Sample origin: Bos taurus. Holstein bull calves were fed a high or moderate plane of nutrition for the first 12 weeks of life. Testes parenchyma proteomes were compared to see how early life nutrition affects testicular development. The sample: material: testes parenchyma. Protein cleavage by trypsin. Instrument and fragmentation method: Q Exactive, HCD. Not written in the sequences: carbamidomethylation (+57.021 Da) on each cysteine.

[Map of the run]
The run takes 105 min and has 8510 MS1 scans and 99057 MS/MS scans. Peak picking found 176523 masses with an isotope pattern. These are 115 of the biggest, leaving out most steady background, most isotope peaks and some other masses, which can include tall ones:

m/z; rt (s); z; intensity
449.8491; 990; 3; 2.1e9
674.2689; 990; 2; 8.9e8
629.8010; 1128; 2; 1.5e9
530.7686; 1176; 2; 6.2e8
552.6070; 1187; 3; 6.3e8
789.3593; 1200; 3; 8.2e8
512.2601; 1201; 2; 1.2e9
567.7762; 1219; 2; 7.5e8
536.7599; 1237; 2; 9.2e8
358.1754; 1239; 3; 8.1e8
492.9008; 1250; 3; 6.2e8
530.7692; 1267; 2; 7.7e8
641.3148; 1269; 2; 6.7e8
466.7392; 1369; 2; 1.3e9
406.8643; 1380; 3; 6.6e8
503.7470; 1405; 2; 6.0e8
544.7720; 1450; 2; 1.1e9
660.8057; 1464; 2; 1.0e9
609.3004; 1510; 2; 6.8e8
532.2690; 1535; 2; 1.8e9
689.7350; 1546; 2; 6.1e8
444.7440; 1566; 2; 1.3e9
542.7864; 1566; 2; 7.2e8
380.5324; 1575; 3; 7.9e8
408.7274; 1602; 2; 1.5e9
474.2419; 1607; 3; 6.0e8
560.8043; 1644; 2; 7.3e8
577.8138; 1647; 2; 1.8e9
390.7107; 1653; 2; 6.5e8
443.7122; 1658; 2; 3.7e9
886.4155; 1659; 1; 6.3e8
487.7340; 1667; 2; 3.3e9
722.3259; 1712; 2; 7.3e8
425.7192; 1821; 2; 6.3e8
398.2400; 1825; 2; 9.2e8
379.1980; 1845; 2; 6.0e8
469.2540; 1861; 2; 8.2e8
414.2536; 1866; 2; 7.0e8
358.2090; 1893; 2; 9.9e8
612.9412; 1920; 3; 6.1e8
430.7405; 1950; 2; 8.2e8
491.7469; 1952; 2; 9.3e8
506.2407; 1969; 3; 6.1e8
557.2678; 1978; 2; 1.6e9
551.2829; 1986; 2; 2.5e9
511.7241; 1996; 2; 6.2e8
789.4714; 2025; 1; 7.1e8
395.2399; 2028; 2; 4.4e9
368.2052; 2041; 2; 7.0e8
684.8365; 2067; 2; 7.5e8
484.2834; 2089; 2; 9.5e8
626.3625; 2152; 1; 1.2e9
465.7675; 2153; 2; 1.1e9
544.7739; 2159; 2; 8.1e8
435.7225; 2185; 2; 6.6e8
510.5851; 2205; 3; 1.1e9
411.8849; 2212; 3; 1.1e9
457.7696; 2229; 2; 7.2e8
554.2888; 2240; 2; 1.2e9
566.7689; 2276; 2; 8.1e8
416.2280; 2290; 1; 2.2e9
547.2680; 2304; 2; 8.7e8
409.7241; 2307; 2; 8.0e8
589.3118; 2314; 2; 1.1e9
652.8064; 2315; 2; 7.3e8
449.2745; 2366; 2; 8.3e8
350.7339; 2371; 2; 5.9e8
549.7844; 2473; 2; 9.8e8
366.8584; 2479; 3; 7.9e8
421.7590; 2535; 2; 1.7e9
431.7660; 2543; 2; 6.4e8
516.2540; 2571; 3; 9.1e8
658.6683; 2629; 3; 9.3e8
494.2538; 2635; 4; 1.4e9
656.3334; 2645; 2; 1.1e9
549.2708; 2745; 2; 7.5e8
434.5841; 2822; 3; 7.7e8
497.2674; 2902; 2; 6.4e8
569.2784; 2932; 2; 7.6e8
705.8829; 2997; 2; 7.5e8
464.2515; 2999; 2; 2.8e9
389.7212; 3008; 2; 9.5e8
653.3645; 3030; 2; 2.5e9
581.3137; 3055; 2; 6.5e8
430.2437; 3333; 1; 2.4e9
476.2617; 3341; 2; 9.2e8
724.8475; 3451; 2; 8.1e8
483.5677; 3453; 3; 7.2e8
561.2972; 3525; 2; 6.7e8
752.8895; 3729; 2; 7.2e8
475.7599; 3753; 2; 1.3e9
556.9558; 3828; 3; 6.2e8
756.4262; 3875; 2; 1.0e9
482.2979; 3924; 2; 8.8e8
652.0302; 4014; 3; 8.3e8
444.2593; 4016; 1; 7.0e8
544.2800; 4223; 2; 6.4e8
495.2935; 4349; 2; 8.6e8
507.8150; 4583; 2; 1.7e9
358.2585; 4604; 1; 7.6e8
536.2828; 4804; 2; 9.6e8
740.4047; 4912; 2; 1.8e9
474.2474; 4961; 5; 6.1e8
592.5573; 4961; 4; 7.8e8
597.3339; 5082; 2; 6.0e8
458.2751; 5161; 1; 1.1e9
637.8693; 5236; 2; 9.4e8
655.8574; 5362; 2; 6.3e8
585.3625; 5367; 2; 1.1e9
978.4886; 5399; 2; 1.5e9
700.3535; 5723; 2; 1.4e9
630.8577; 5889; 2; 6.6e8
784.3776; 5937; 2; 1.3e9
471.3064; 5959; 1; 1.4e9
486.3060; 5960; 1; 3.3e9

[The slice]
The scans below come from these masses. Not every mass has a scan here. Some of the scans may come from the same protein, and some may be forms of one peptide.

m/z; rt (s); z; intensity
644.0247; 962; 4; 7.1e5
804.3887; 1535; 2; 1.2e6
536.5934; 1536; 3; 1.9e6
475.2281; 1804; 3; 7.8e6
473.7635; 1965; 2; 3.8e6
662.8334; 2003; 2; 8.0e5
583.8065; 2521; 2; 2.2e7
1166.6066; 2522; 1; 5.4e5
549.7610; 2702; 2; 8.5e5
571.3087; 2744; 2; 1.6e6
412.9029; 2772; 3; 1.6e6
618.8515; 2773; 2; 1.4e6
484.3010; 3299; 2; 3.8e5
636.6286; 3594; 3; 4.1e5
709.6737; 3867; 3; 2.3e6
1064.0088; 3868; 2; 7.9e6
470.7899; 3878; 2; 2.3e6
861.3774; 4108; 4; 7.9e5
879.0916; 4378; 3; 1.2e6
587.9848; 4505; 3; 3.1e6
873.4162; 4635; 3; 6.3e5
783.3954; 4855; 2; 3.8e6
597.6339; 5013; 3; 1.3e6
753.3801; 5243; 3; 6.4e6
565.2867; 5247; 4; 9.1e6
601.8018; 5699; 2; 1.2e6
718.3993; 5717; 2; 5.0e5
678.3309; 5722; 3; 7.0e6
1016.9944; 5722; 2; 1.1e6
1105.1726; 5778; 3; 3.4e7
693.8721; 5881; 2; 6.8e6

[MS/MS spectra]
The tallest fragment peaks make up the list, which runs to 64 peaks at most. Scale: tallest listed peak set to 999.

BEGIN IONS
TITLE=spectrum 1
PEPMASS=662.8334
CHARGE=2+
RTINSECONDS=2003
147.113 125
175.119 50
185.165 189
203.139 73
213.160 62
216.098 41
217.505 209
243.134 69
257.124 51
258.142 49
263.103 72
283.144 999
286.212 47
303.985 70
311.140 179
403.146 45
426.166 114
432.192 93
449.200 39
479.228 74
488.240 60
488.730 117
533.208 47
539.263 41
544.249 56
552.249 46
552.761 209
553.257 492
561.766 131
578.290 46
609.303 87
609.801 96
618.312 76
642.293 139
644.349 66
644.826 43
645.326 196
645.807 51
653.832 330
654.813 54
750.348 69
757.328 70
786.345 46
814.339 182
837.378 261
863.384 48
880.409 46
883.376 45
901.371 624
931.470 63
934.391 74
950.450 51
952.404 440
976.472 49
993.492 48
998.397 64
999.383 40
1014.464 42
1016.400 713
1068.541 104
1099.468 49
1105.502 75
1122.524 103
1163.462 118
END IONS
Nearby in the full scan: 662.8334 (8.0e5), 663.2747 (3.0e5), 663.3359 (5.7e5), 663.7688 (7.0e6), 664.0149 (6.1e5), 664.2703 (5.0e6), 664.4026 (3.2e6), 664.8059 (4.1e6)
First choice: QQHSRDGALELA (99%)
Identified fragments:
y2	203.14
b2	257.12
b8-NH3(2+)	432.19
b9-H2O(2+)	488.24
b9-NH3(2+)	488.73
b10-H2O(2+)	552.76
b10-NH3(2+)	553.26
b10(2+)	561.77
b11-H2O(2+)	609.30
b11-NH3(2+)	609.80
b11(2+)	618.31
precursor-H2O(2+)	653.83
b8-NH3	863.38
b8	880.41
y9	931.47
b9-NH3	976.47
b9	993.49
y10	1068.54
b10-NH3	1105.50
b10	1122.52

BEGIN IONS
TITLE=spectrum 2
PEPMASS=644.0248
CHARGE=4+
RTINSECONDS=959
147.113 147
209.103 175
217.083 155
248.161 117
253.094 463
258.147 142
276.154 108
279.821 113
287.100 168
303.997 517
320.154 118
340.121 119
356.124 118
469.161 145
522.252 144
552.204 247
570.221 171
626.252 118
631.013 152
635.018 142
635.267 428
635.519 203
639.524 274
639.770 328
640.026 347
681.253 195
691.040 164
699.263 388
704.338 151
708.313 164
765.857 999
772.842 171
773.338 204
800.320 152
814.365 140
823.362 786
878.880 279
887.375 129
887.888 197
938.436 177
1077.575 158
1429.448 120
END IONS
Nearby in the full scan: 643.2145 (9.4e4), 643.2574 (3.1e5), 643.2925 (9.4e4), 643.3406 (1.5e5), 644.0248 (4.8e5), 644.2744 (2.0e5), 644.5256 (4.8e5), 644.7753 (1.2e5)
First choice: DHSETETQTEEHTEQEKEEEK (99%)
Identified fragments:
y1	147.11
int(SE)	217.08
b2	253.09
y2-H2O	258.15
y2	276.15
b3	340.12
b4	469.16
b5-H2O	552.20
b5	570.22
precursor-H2O(4+)	639.52
precursor-NH3(4+)	639.77
precursor-NH3(4+) M+1	640.03
b6-H2O	681.25
b6	699.26
y11(2+)	708.31
y12(2+)	772.84
y12(2+) M+1	773.34
b7	800.32
y13-H2O(2+)	814.37
y13(2+)	823.36
y14-NH3(2+)	878.88
y14(2+)	887.38

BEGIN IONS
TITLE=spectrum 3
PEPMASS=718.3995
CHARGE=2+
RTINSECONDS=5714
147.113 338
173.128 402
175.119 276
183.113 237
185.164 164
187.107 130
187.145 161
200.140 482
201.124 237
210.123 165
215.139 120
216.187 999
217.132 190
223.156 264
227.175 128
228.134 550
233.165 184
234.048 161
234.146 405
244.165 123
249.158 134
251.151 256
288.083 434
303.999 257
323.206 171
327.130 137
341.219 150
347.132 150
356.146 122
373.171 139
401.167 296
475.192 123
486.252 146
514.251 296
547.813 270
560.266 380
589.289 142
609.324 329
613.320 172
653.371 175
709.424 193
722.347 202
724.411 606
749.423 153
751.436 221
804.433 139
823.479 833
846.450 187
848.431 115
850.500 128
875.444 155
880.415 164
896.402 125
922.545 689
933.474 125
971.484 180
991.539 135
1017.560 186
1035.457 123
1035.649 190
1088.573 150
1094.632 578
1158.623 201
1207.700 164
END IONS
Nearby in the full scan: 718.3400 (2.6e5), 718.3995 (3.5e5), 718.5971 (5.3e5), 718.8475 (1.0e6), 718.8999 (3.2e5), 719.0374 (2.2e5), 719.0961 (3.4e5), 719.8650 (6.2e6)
First choice: DGDLLVVAHDLIR (99%)
Identified fragments:
y1	175.12
b3	288.08
a4	373.17
b4	401.17
b5	514.25
b6	613.32
y5	653.37
y6	724.41
y7	823.48
y8	922.55

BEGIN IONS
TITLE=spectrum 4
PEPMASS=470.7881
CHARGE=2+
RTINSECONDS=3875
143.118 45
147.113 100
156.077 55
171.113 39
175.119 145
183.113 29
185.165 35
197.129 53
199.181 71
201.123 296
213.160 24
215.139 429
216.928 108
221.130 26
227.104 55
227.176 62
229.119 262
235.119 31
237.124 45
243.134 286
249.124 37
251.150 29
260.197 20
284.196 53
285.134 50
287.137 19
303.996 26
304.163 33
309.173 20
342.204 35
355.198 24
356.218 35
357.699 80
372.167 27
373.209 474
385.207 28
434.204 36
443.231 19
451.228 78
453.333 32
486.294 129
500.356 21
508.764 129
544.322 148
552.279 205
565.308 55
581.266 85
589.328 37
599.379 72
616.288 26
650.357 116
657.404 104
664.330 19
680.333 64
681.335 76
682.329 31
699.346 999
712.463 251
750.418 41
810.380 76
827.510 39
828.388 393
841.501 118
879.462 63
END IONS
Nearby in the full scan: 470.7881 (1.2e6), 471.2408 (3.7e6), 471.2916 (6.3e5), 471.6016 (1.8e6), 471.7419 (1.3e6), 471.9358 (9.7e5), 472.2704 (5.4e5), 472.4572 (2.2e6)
First choice: VELLLPEK (99%)
Identified fragments:
y1	147.11
a2	201.12
b2	229.12
b3	342.20
y3-H2O	355.20
int(ELL)	356.22
y3	373.21
y4	486.29
y5	599.38
y6	712.46
y7	841.50

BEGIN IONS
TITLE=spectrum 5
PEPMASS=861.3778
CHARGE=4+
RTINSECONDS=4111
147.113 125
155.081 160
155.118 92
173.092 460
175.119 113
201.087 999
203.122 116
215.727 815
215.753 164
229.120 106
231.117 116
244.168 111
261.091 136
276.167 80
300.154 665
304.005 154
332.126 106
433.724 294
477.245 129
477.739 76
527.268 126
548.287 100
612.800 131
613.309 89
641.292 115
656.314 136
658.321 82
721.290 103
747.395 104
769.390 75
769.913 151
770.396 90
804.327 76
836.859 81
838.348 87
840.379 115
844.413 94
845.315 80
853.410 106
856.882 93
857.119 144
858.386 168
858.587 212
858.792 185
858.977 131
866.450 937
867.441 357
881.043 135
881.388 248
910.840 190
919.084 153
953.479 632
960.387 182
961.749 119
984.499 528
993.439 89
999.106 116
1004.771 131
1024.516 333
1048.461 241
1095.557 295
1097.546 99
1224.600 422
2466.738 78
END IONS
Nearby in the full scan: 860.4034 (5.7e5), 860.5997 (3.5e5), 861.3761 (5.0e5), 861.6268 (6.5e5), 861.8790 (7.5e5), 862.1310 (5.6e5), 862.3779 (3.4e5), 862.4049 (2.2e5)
First choice: AEVMEEIEDGRDEGDEEDAVEAASPLENHTR (99%)
Identified fragments:
a2	173.09
y1	175.12
b2	201.09
int(VM-CO)	203.12
int(EV)	229.12
int(VM)	231.12
int(ME)	261.09
y2	276.17
b3	300.15
y7(2+)	433.72
y8(2+)	477.25
y4	527.27
y10(2+)	548.29
y11(2+)	612.80
y5	656.31
y6	769.39
b15(2+)	838.35
precursor-H2O(4+)	856.88
precursor-NH3(4+)	857.12
y7	866.45
y24(3+)	881.04
y8	953.48
y26(3+)	961.75
y27(3+)	1004.77
y9	1024.52
y28(3+)	1048.46
y10	1095.56
y11	1224.60

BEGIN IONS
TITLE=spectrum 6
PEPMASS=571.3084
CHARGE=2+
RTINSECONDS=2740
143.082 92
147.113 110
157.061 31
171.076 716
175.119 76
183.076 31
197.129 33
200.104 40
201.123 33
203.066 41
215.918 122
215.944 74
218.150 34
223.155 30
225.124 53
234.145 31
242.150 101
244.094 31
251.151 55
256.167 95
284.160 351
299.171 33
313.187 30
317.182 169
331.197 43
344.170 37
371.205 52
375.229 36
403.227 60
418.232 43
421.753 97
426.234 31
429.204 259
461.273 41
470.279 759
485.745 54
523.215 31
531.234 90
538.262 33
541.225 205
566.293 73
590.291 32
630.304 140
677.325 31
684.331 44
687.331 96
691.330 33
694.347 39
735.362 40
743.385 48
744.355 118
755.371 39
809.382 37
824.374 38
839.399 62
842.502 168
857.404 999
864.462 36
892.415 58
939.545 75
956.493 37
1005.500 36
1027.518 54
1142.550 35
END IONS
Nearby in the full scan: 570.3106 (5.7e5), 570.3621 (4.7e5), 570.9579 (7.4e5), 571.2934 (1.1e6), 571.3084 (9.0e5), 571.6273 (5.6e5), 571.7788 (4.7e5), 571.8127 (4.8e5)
First choice: SDPPTLLSPSK (99%)
Identified fragments:
y1	147.11
b2	203.07
y2	234.15
y3-H2O	313.19
y3	331.20
y4	418.23
y8(2+)	421.75
y9-H2O(2+)	461.27
y9(2+)	470.28
y8	842.50
y9	939.55
Probable co-eluting peptide: LQAQQDAVNIVCHSK/3 at m/z 570.96, with b2 242.15, y3 371.21, y4 531.23, y5 630.30, b6 684.33, y6 743.39, b7 755.37, y8 956.49

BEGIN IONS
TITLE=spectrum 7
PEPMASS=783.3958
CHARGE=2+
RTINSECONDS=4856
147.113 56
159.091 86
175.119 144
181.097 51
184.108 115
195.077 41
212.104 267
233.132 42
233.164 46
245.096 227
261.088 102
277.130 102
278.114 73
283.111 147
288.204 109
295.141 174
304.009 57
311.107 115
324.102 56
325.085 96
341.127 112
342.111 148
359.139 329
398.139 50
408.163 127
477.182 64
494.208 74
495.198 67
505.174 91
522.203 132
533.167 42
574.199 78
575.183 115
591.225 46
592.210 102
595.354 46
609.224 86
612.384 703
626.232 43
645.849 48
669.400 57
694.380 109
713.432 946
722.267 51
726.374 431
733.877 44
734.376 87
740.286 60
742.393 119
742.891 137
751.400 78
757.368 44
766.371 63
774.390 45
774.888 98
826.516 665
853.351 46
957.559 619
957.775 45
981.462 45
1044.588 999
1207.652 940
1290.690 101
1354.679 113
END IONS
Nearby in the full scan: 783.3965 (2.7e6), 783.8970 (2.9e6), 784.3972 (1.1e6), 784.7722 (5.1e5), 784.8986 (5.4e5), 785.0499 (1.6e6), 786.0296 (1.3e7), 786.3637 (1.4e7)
First choice: NPM[Oxidation]YSMITPNILR (99%)
Identified fragments:
y1	175.12
a2	184.11
b2-NH3	195.08
b2	212.10
int(PM[Oxidation])	245.10
int(M[Oxidation]Y-CO)	283.11
y2	288.20
b3-CH4SO	295.14
int(M[Oxidation]Y)	311.11
b3-H2O	341.13
b3-NH3	342.11
b3	359.14
int(M[Oxidation]YS)	398.14
a4	494.21
b4-NH3	505.17
b4	522.20
b5-H2O	591.23
b5-NH3	592.21
y5-NH3	595.35
y5	612.38
int(PM[Oxidation]YSM)	626.23
y12-CH4SO(2+)	694.38
y6	713.43
b6-H2O	722.27
y12(2+)	726.37
precursor-CH4SO(2+)	751.40
precursor-H2O(2+)	774.39
precursor-NH3(2+)	774.89
y7	826.52
y8	957.56
y9	1044.59
y10	1207.65
y11-CH4SO	1290.69
y11	1354.68

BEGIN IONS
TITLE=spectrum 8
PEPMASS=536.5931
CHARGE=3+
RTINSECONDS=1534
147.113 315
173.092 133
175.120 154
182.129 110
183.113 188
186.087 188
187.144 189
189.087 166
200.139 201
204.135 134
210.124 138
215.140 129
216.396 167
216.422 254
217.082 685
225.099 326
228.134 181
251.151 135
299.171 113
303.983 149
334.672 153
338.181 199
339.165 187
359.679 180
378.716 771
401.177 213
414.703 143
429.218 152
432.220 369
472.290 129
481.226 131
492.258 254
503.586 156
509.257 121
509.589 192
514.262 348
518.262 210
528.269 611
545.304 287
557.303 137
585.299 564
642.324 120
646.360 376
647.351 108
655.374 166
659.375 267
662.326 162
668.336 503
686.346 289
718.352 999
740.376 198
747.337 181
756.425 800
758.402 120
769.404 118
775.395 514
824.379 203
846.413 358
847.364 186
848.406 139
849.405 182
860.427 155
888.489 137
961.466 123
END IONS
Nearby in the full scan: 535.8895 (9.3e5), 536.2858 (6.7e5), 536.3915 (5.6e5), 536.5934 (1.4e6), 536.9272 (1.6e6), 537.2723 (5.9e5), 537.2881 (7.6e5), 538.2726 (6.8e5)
First choice: RDEIATM[Oxidation]ETINNGK (99%)
Identified fragments:
y1	147.11
y2	204.14
b6-H2O(2+)	334.67
b3	401.18
y4	432.22
b4	514.26
y5	545.30
a5	557.30
b5	585.30
b6-H2O	668.34
b6	686.35
y7	775.40

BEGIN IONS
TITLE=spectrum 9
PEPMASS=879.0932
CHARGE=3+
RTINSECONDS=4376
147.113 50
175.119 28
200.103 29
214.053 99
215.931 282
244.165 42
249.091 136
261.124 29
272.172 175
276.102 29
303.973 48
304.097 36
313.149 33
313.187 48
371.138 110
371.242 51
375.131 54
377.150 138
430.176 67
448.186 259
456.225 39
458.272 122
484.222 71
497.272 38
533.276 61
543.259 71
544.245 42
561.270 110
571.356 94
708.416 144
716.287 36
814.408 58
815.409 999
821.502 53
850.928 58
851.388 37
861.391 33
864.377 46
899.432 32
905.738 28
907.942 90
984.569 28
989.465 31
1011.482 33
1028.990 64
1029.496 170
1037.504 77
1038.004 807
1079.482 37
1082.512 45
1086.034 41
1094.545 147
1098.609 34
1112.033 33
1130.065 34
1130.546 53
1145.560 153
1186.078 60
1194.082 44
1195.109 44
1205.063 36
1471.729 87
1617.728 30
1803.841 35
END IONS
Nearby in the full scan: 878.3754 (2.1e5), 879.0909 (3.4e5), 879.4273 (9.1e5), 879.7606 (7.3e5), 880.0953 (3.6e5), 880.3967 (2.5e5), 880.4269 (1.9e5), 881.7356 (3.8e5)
First choice: TM[Oxidation]QALPYNTQGN[Deamidated]SNNYLHLSVPR (50%); or TM[Oxidation]QALPYNTQGNSN[Deamidated]NYLHLSVPR (40%)
Too few site-determining ions to place the modification firmly.
Identified fragments for the leading candidate:
y1	175.12
int(QA)	200.10
b2	249.09
int(PY)	261.12
y2	272.17
int(M[Oxidation]Q)	276.10
b3-CH4SO	313.15
int(QAL)	313.19
y3	371.24
b3	377.15
b4-H2O	430.18
b4	448.19
y4	458.27
b5-CH4SO	497.27
a5	533.28
b5-H2O	543.26
b5-NH3	544.25
b5	561.27
y5	571.36
y6	708.42
y7	821.50
y15(2+)	850.93
y16-NH3(2+)	899.43
y16(2+)	907.94
y8	984.57
y17(2+)	989.47
y18-H2O(2+)	1028.99
y18-NH3(2+)	1029.50
y18(2+)	1038.00
y19-NH3(2+)	1086.03
y19(2+)	1094.55
y9	1098.61
y20(2+)	1130.07
y21(2+)	1194.08
y13	1471.73

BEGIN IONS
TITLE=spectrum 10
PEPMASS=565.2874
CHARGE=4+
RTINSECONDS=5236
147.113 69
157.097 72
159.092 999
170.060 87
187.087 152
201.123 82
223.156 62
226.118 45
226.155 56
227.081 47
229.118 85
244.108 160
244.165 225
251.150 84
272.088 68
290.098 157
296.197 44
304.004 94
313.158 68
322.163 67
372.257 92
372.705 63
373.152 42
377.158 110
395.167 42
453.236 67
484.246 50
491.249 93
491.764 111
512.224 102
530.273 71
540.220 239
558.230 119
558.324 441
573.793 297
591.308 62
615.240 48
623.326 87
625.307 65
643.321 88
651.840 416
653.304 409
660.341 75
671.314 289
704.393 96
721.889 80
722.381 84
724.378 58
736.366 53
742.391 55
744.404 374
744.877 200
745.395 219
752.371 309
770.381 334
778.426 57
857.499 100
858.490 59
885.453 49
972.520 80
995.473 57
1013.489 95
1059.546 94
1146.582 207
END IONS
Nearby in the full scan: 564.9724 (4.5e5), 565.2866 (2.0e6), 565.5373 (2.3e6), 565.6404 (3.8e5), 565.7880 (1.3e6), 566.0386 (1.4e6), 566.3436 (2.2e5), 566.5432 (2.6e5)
First choice: EGAHYLVWGVSSDLWGEKPK (99%)
Identified fragments:
y1	147.11
int(GV)	157.10
imm. W	159.09
int(DL-CO)	201.12
y2-H2O	226.16
int(DL)	229.12
int(WG)	244.11
y2	244.17
int(SSD-H2O)	272.09
int(SSD)	290.10
y3	372.26
y6(2+)	372.71
int(WGE)	373.15
b4-H2O	377.16
b4	395.17
y9(2+)	530.27
b5-H2O	540.22
b5	558.23
y5	558.32
y10(2+)	573.79
y11(2+)	623.33
y12-NH3(2+)	643.32
y12(2+)	651.84
b6-H2O	653.30
b6	671.31
y13-NH3(2+)	736.37
a7	742.39
y6	744.40
y13(2+)	744.88
b7-H2O	752.37
b7	770.38
y8	972.52
b9-H2O	995.47
b9	1013.49
y9	1059.55
y10	1146.58

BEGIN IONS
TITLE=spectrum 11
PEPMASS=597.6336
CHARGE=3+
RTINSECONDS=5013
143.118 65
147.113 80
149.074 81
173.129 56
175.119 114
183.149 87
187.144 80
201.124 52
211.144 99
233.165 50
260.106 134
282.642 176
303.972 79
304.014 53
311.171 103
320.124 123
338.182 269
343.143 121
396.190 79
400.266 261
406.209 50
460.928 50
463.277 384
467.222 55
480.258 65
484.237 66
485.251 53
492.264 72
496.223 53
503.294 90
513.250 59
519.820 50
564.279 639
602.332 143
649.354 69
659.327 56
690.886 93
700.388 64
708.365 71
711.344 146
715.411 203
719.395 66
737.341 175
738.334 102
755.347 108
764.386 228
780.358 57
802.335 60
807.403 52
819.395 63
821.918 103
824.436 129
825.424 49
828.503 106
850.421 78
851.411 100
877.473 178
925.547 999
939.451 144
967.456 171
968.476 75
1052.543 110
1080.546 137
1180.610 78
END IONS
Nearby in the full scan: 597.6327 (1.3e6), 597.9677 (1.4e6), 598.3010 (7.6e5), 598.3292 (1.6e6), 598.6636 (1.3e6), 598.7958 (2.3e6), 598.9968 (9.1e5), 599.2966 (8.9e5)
First choice: MQLTHQLDLFPEYR (99%)
Identified fragments:
y1	175.12
b2	260.11
y4(2+)	282.64
y2	338.18
y3	467.22
int(QLTH)	480.26
b8(2+)	484.24
y4	564.28
y10(2+)	659.33
y5	711.34
y6-NH3	807.40
y13-NH3(2+)	821.92
y6	824.44
y7	939.45
b8	967.46
y8	1052.54
b9	1080.55
y9	1180.61

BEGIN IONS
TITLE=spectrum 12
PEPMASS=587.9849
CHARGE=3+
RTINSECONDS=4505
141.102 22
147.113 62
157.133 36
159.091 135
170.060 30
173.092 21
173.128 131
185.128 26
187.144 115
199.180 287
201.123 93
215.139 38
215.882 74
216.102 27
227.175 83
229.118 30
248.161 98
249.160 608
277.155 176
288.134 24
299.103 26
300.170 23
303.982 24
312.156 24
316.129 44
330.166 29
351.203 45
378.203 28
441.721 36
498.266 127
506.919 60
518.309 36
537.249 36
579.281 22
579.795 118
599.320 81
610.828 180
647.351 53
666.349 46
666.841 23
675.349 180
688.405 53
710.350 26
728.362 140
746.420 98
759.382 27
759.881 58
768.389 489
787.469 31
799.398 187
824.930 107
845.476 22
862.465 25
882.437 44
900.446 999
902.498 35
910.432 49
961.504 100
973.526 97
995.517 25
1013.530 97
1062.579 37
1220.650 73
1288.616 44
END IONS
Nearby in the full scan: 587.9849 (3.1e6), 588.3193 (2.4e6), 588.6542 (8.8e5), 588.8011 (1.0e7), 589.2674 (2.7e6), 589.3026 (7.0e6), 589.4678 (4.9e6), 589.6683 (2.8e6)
First choice: ILWESASLLRSEETK (99%)
Identified fragments:
y1	147.11
imm. W	159.09
a2	199.18
b2	227.18
y2	248.16
y5-H2O(2+)	288.13
y11(2+)	610.83
y12-H2O(2+)	666.35
y12-NH3(2+)	666.84
y12(2+)	675.35
y13-H2O(2+)	759.38
y13-NH3(2+)	759.88
y13(2+)	768.39
y14(2+)	824.93
y7	862.47
y9	1062.58
y11	1220.65
Probable co-eluting peptide: YLTAETFGFK/2 at m/z 588.80, with b2 277.16, y3 351.20, b3 378.20, y5 599.32, y6 728.36, y7 799.40, y8 900.45, y9 1013.53

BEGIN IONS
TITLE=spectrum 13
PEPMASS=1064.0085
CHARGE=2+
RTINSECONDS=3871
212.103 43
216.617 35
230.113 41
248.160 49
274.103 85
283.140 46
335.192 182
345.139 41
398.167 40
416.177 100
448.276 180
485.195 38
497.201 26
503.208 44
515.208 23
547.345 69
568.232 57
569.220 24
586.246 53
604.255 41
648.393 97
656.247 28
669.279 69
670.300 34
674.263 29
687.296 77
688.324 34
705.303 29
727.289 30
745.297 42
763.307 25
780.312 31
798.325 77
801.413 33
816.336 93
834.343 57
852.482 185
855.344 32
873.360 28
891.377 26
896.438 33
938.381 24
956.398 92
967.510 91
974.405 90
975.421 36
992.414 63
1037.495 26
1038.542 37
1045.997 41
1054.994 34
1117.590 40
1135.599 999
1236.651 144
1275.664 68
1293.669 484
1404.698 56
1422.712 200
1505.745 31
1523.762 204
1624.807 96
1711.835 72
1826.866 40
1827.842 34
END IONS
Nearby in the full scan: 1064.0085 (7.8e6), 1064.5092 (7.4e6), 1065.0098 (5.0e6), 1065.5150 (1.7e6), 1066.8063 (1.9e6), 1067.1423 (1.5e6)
First choice: AASADSTTEGTPADGFTVLSTK (99%)
Identified fragments:
b3-H2O	212.10
b3	230.11
y2	248.16
int(SAD)	274.10
b4-H2O	283.14
y3	335.19
int(ASAD)	345.14
b5-H2O	398.17
b5	416.18
y4	448.28
b6-H2O	485.20
b6	503.21
y5	547.35
b7-H2O	586.25
b7	604.26
y6	648.39
b8-H2O	687.30
b8	705.30
b9-H2O	816.34
b9	834.34
y8	852.48
b10-H2O	873.36
b10	891.38
y9	967.51
b11-H2O	974.41
b11	992.41
y10	1038.54
precursor-H2O(2+)	1054.99
y11-H2O	1117.59
y11	1135.60
y12	1236.65
y13-H2O	1275.66
y13	1293.67
y14-H2O	1404.70
y14	1422.71
y15-H2O	1505.75
y15	1523.76
y16	1624.81
y17	1711.84
y18	1826.87

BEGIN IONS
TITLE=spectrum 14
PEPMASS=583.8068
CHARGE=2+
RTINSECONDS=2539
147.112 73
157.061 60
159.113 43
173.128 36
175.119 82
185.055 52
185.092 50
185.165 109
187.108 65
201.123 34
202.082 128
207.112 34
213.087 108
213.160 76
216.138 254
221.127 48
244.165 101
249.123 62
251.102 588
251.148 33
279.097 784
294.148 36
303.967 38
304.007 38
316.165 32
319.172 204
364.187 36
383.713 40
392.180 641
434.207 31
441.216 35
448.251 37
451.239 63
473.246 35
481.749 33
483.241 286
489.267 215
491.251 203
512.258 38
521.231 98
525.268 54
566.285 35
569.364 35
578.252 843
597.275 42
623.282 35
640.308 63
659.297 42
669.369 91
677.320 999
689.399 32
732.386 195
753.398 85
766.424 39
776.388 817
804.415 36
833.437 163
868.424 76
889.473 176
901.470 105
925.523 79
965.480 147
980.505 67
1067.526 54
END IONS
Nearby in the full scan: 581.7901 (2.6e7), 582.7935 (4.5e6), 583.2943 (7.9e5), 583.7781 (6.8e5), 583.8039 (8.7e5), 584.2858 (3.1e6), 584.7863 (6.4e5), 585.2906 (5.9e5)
First choice: VSFTGSVPTGSK (90%)
Identified fragments:
y1	147.11
a2	159.11
b2	187.11
b3-H2O	316.17
y10-H2O(2+)	481.75
y5	489.27
y11-H2O(2+)	525.27
y8	732.39
y9	833.44
y10	980.51
Probable co-eluting peptide: DYIVVGSDSGR/2 at m/z 584.29, with y1 175.12, b2 279.10, y3 319.17, b3 392.18, b4 491.25, y5 521.23, y6 578.25, y7 677.32, y8 776.39, y9 889.47

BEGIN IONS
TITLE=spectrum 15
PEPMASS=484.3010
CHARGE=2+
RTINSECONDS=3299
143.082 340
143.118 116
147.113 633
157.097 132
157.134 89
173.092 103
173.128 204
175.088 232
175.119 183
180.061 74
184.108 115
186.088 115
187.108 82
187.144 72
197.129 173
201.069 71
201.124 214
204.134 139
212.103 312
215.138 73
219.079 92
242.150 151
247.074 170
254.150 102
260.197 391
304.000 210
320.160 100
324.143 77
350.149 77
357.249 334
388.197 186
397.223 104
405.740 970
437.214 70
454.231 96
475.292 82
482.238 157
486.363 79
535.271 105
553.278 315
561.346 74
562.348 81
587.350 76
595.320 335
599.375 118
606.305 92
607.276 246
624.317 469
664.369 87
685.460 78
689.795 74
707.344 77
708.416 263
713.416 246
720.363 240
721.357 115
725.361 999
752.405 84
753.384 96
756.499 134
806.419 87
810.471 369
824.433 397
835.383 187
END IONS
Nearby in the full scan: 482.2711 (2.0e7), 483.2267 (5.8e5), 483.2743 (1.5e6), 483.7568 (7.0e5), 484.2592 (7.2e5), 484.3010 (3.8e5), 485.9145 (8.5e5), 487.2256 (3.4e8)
First choice: QT[Dehydrated]AAQLILK (90%)
Identified fragments:
y1	147.11
a2	184.11
b2	212.10
y2	260.20
precursor-H2O(2+)	475.29
b5	482.24
y4	486.36
b6	595.32
y6	685.46
y7	756.50

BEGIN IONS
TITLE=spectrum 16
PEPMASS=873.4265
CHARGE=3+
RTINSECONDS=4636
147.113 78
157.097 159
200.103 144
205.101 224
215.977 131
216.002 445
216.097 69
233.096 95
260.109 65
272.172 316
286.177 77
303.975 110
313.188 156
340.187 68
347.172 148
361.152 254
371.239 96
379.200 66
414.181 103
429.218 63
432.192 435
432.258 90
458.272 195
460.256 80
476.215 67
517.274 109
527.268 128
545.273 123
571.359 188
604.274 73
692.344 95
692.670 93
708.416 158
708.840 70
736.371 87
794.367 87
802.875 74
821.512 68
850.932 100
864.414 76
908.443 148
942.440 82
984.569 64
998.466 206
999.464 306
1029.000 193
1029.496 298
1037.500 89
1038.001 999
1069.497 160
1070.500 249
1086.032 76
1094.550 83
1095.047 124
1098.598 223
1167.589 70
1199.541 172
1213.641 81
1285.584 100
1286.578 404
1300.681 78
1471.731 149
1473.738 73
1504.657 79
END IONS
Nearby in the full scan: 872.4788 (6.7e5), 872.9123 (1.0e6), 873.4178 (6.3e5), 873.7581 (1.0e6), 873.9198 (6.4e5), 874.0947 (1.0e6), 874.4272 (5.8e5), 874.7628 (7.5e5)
First choice: TMQALPYNTQGNSNNYLHLSVPR (90%)
Identified fragments:
a2	205.10
b2	233.10
y2	272.17
y5(2+)	286.18
int(QAL)	313.19
b3	361.15
y3	371.24
b4-H2O	414.18
b4	432.19
y4	458.27
int(PYNT)	476.22
b5-H2O	527.27
b5	545.27
y5	571.36
int(PYNTQ)	604.27
y6	708.42
y7	821.51
y8	984.57
y18-NH3(2+)	1029.00
y18-NH3(2+) M+1	1029.50
y18(2+)	1037.50
y9	1098.60

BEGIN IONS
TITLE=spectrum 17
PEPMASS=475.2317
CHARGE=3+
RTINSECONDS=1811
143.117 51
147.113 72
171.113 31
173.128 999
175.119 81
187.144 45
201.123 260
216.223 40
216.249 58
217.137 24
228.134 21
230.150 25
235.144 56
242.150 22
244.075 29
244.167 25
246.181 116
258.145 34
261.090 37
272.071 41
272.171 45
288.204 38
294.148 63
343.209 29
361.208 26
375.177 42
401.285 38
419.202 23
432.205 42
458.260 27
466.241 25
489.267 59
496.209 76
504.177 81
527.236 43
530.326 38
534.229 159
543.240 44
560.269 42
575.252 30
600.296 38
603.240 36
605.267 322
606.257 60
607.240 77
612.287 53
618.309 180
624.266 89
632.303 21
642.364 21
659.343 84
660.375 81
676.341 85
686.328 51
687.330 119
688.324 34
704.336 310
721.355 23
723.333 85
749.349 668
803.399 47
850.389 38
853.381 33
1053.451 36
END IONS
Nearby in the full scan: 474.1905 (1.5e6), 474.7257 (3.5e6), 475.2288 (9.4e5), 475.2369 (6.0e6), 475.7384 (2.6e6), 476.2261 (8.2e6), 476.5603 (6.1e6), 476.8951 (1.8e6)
First choice: TVGLAEEDEHAPR (99%)
Identified fragments:
a2	173.13
y1	175.12
b2	201.12
a3	230.15
int(GLA)	242.15
b3	258.15
y2	272.17
y3	343.21
y9(2+)	527.24
y11(2+)	612.29
y7	853.38
y9	1053.45
Probable co-eluting peptide: SLMEQDVK/2 at m/z 475.24, with y1 147.11, y2 246.18, y3 361.21, y4 489.27, y5 618.31, y6 749.35

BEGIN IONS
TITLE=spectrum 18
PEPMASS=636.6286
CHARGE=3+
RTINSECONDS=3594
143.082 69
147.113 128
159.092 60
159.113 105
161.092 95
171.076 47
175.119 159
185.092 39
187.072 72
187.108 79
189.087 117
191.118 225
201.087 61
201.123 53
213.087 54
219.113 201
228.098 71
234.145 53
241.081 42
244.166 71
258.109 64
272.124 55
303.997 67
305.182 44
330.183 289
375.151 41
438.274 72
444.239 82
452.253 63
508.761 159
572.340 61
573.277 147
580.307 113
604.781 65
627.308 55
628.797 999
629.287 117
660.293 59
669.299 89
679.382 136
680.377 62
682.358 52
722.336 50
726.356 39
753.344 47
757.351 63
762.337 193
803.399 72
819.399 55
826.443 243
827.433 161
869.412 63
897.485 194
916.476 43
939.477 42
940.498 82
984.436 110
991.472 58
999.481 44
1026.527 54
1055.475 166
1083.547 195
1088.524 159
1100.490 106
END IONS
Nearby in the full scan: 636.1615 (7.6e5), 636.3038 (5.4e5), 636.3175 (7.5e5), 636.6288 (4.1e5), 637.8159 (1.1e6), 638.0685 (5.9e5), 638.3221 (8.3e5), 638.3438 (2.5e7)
First choice: EAALWEMEEHHLQER (90%)
Identified fragments:
imm. W	159.09
y1	175.12
b2	201.09
b3	272.12
y9(2+)	604.78
y10-H2O(2+)	660.29
y10(2+)	669.30
y5	682.36
y11-H2O(2+)	753.34
y11(2+)	762.34
Probable co-eluting peptide: STGEAFVQFASK/2 at m/z 636.32, with y1 147.11, b2 189.09, y2 234.15, y3 305.18, b4 375.15, y4 452.25, y5 580.31, y6 679.38, y7 826.44, y8 897.49, y9 1026.53, y10 1083.55

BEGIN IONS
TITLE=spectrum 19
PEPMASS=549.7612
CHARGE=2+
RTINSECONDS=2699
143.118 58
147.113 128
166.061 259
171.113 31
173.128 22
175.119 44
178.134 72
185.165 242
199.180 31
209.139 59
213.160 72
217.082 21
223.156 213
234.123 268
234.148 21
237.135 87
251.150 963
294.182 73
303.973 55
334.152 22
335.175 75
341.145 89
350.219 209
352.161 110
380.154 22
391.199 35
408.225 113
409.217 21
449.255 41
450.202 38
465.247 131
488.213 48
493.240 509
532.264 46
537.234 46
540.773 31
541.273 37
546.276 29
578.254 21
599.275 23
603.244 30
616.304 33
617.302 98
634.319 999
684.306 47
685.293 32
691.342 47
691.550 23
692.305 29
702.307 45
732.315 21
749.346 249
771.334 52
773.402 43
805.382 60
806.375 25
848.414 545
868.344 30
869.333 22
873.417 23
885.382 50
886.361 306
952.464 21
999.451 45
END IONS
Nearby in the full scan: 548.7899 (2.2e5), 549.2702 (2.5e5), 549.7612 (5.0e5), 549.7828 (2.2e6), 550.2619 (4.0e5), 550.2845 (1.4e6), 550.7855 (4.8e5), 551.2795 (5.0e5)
First choice: VTDVFETCK (65%)
Identified fragments:
y1	147.11
a2	173.13
y4	537.23
y5	684.31
b6	691.34
y8	999.45
Probable co-eluting peptide: LHVDPENFK/2 at m/z 549.78, with b2 251.15, y2 294.18, b3 350.22, y3 408.23, b4 465.25, y5 634.32, y6 749.35, y7 848.41

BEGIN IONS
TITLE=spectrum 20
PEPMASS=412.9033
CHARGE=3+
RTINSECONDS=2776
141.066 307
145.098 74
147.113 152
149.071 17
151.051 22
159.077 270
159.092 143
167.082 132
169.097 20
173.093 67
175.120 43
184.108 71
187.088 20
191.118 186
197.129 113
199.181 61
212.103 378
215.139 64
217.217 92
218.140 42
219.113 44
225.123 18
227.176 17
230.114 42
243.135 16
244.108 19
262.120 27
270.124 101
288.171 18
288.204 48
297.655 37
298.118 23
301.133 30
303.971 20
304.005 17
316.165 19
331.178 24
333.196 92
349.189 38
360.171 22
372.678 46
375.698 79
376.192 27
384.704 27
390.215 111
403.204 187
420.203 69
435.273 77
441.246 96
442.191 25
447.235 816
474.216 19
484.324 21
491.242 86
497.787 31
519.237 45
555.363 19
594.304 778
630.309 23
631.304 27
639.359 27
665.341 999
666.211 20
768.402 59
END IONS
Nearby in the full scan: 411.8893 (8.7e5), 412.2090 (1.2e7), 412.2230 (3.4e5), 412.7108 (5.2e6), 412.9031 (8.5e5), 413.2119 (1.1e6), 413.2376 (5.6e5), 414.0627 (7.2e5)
First choice: ELLIENHQLK (90%)
Identified fragments:
y1	147.11
a2	215.14
b2-H2O	225.12
b2	243.14
y6-H2O(2+)	375.70
y6-NH3(2+)	376.19
y6(2+)	384.70
y7(2+)	441.25
y8(2+)	497.79
y5	639.36
y6	768.40
Probable co-eluting peptide: GTAFGGWK/2 at m/z 412.21, with b2 159.08, b3 230.11, y2 333.20, y3 390.22, y4 447.24, y5 594.30, y6 665.34

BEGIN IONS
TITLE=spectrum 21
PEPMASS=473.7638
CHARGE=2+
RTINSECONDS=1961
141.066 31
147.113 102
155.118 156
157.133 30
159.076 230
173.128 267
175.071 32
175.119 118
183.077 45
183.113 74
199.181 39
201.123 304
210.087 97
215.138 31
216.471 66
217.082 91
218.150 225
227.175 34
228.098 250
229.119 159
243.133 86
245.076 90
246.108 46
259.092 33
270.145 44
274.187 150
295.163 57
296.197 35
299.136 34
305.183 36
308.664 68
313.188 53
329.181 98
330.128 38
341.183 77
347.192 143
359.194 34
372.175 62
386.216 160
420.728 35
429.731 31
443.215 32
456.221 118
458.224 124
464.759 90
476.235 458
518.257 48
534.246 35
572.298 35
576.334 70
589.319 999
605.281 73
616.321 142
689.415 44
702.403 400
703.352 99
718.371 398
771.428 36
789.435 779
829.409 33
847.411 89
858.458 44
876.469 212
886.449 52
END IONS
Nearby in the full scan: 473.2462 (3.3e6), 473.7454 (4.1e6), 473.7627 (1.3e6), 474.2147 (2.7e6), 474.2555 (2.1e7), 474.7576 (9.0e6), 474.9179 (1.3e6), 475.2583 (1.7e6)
First choice: QELGTLTGK (90%)
Identified fragments:
y1	147.11
y4-NH3(2+)	201.12
y3	305.18
precursor-H2O(2+)	464.76
y6	576.33
y7	689.42
Probable co-eluting peptide: ASSLIEEAK/2 at m/z 474.26, with b2 159.08, y2 218.15, b3 246.11, y3 347.19, b4 359.19, y4 476.24, y5 589.32, y6 702.40, y7 789.44, y8 876.47

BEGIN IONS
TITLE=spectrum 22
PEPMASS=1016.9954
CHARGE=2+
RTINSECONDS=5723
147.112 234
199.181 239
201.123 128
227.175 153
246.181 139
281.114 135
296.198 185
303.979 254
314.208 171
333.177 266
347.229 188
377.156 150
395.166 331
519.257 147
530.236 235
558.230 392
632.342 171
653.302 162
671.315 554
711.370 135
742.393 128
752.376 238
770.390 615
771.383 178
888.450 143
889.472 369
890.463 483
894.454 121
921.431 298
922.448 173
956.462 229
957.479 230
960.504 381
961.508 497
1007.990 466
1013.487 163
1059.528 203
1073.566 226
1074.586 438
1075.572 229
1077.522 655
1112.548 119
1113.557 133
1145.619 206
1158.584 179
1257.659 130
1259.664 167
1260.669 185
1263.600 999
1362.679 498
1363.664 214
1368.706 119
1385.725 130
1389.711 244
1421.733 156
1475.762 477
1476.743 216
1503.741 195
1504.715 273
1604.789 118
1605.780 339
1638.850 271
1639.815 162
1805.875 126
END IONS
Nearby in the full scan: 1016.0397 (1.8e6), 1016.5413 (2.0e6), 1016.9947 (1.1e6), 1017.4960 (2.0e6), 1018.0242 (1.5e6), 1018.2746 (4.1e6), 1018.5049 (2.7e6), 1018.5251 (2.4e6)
Relative to scan 10, this peptide measures about 225.14 Da lighter. Recurring here: scan 10's b4, b5, b6, b7, b9 and y1. Moved by the same mass: scan 10's y5 to 333.18 (y3 here), y6 to 519.26 (y4 here), y10 to 921.43 (y8 here).
First choice: EGAHYLVWGVSSDLWGEK (99%)
Identified fragments:
y1	147.11
y3	333.18
b4-H2O	377.16
b4	395.17
y4	519.26
a5	530.24
b5	558.23
y5	632.34
b6-H2O	653.30
b6	671.32
a7	742.39
b7-H2O	752.38
b7	770.39
y15(2+)	888.45
y8	921.43
b8	956.46
precursor-H2O(2+)	1007.99
b9	1013.49
y10	1077.52
b10	1112.55
b10 M+1	1113.56
y11	1263.60
y12	1362.68
y13	1475.76

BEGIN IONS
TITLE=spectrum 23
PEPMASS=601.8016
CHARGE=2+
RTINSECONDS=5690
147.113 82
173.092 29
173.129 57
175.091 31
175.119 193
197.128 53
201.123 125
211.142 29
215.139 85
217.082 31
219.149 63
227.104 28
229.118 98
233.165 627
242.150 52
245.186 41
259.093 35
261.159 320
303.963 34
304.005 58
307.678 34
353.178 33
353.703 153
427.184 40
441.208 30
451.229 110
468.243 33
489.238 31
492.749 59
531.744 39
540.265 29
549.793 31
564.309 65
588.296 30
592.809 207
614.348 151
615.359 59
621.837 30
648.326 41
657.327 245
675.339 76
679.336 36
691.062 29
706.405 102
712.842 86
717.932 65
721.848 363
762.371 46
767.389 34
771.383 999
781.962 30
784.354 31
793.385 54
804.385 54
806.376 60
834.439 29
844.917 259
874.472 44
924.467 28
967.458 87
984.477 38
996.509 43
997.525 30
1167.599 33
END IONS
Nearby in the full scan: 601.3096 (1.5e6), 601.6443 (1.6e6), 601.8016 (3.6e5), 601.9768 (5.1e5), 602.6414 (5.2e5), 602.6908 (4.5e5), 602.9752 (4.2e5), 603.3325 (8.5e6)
First choice: none found

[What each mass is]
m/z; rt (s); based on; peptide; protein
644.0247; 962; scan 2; DHSETETQTEEHTEQEKEEEK; OPTN
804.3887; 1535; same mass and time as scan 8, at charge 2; RDEIATM[Oxidation]ETINNGK; ALDH9A1
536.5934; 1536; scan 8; RDEIATM[Oxidation]ETINNGK; ALDH9A1
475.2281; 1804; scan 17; TVGLAEEDEHAPR; RFX5
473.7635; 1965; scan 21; QELGTLTGK; OPTN
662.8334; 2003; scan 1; QQHSRDGALELA; C3
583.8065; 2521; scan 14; VSFTGSVPTGSK; ALDH9A1
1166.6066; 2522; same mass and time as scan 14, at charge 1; VSFTGSVPTGSK; ALDH9A1
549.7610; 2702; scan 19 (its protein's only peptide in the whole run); VTDVFETCK (uncertain); ALPK2, if the peptide is right (rests on one peptide)
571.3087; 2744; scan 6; SDPPTLLSPSK; STK10
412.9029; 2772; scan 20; ELLIENHQLK; OPTN
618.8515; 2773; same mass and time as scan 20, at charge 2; ELLIENHQLK; OPTN
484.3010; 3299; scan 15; QT[Dehydrated]AAQLILK; MACROH2A1
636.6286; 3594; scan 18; EAALWEMEEHHLQER; STK10
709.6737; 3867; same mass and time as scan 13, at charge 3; AASADSTTEGTPADGFTVLSTK; MACROH2A1
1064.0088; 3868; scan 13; AASADSTTEGTPADGFTVLSTK; MACROH2A1
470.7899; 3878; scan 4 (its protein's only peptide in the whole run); VELLLPEK; MPC2 (rests on one peptide)
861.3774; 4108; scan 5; AEVMEEIEDGRDEGDEEDAVEAASPLENHTR; STK10
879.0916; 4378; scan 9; TM[Oxidation]QALPYNTQGN[Deamidated]SNNYLHLSVPR (site uncertain); C3
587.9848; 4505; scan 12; ILWESASLLRSEETK; C3
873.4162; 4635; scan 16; TMQALPYNTQGNSNNYLHLSVPR; C3
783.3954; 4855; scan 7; NPM[Oxidation]YSMITPNILR; C3
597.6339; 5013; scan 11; MQLTHQLDLFPEYR; TPRKB
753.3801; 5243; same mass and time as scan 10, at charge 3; EGAHYLVWGVSSDLWGEKPK; C3
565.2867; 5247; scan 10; EGAHYLVWGVSSDLWGEKPK; C3
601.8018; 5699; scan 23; unknown; -
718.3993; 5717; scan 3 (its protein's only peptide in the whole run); DGDLLVVAHDLIR; FAM118A (rests on one peptide)
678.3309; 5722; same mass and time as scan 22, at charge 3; EGAHYLVWGVSSDLWGEK; C3
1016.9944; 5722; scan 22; EGAHYLVWGVSSDLWGEK; C3
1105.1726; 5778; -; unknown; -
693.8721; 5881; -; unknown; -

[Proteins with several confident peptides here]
- Scans 1, 7, 9, 10, 12, 16 and 22: 6 peptides of Complement C3 (C3, Q2UVX4). These scans cover residues 23-35, 438-460, 734-745, 1310-1324 and 1596-1615 of its 1661 residues.
- Scans 2, 20 and 21: 3 peptides of Optineurin (OPTN, Q3ZC32). These scans cover residues 46-55, 109-117 and 264-284 of its 573 residues.
- Scans 5, 6 and 18: 3 peptides of Serine/threonine-protein kinase 10 (STK10, E1BK52). These scans cover residues 252-262, 312-342 and 738-752 of its 966 residues.
- Scans 8 and 14: 2 peptides of 4-trimethylaminobutyraldehyde dehydrogenase (ALDH9A1, Q2KJH9). These scans cover residues 88-101 and 228-239 of its 494 residues.
- Scans 13 and 15: 2 peptides of Core histone macro-H2A (MACROH2A1, A0AAA9TLZ5). These scans cover residues 168-189 and 324-332 of its 372 residues.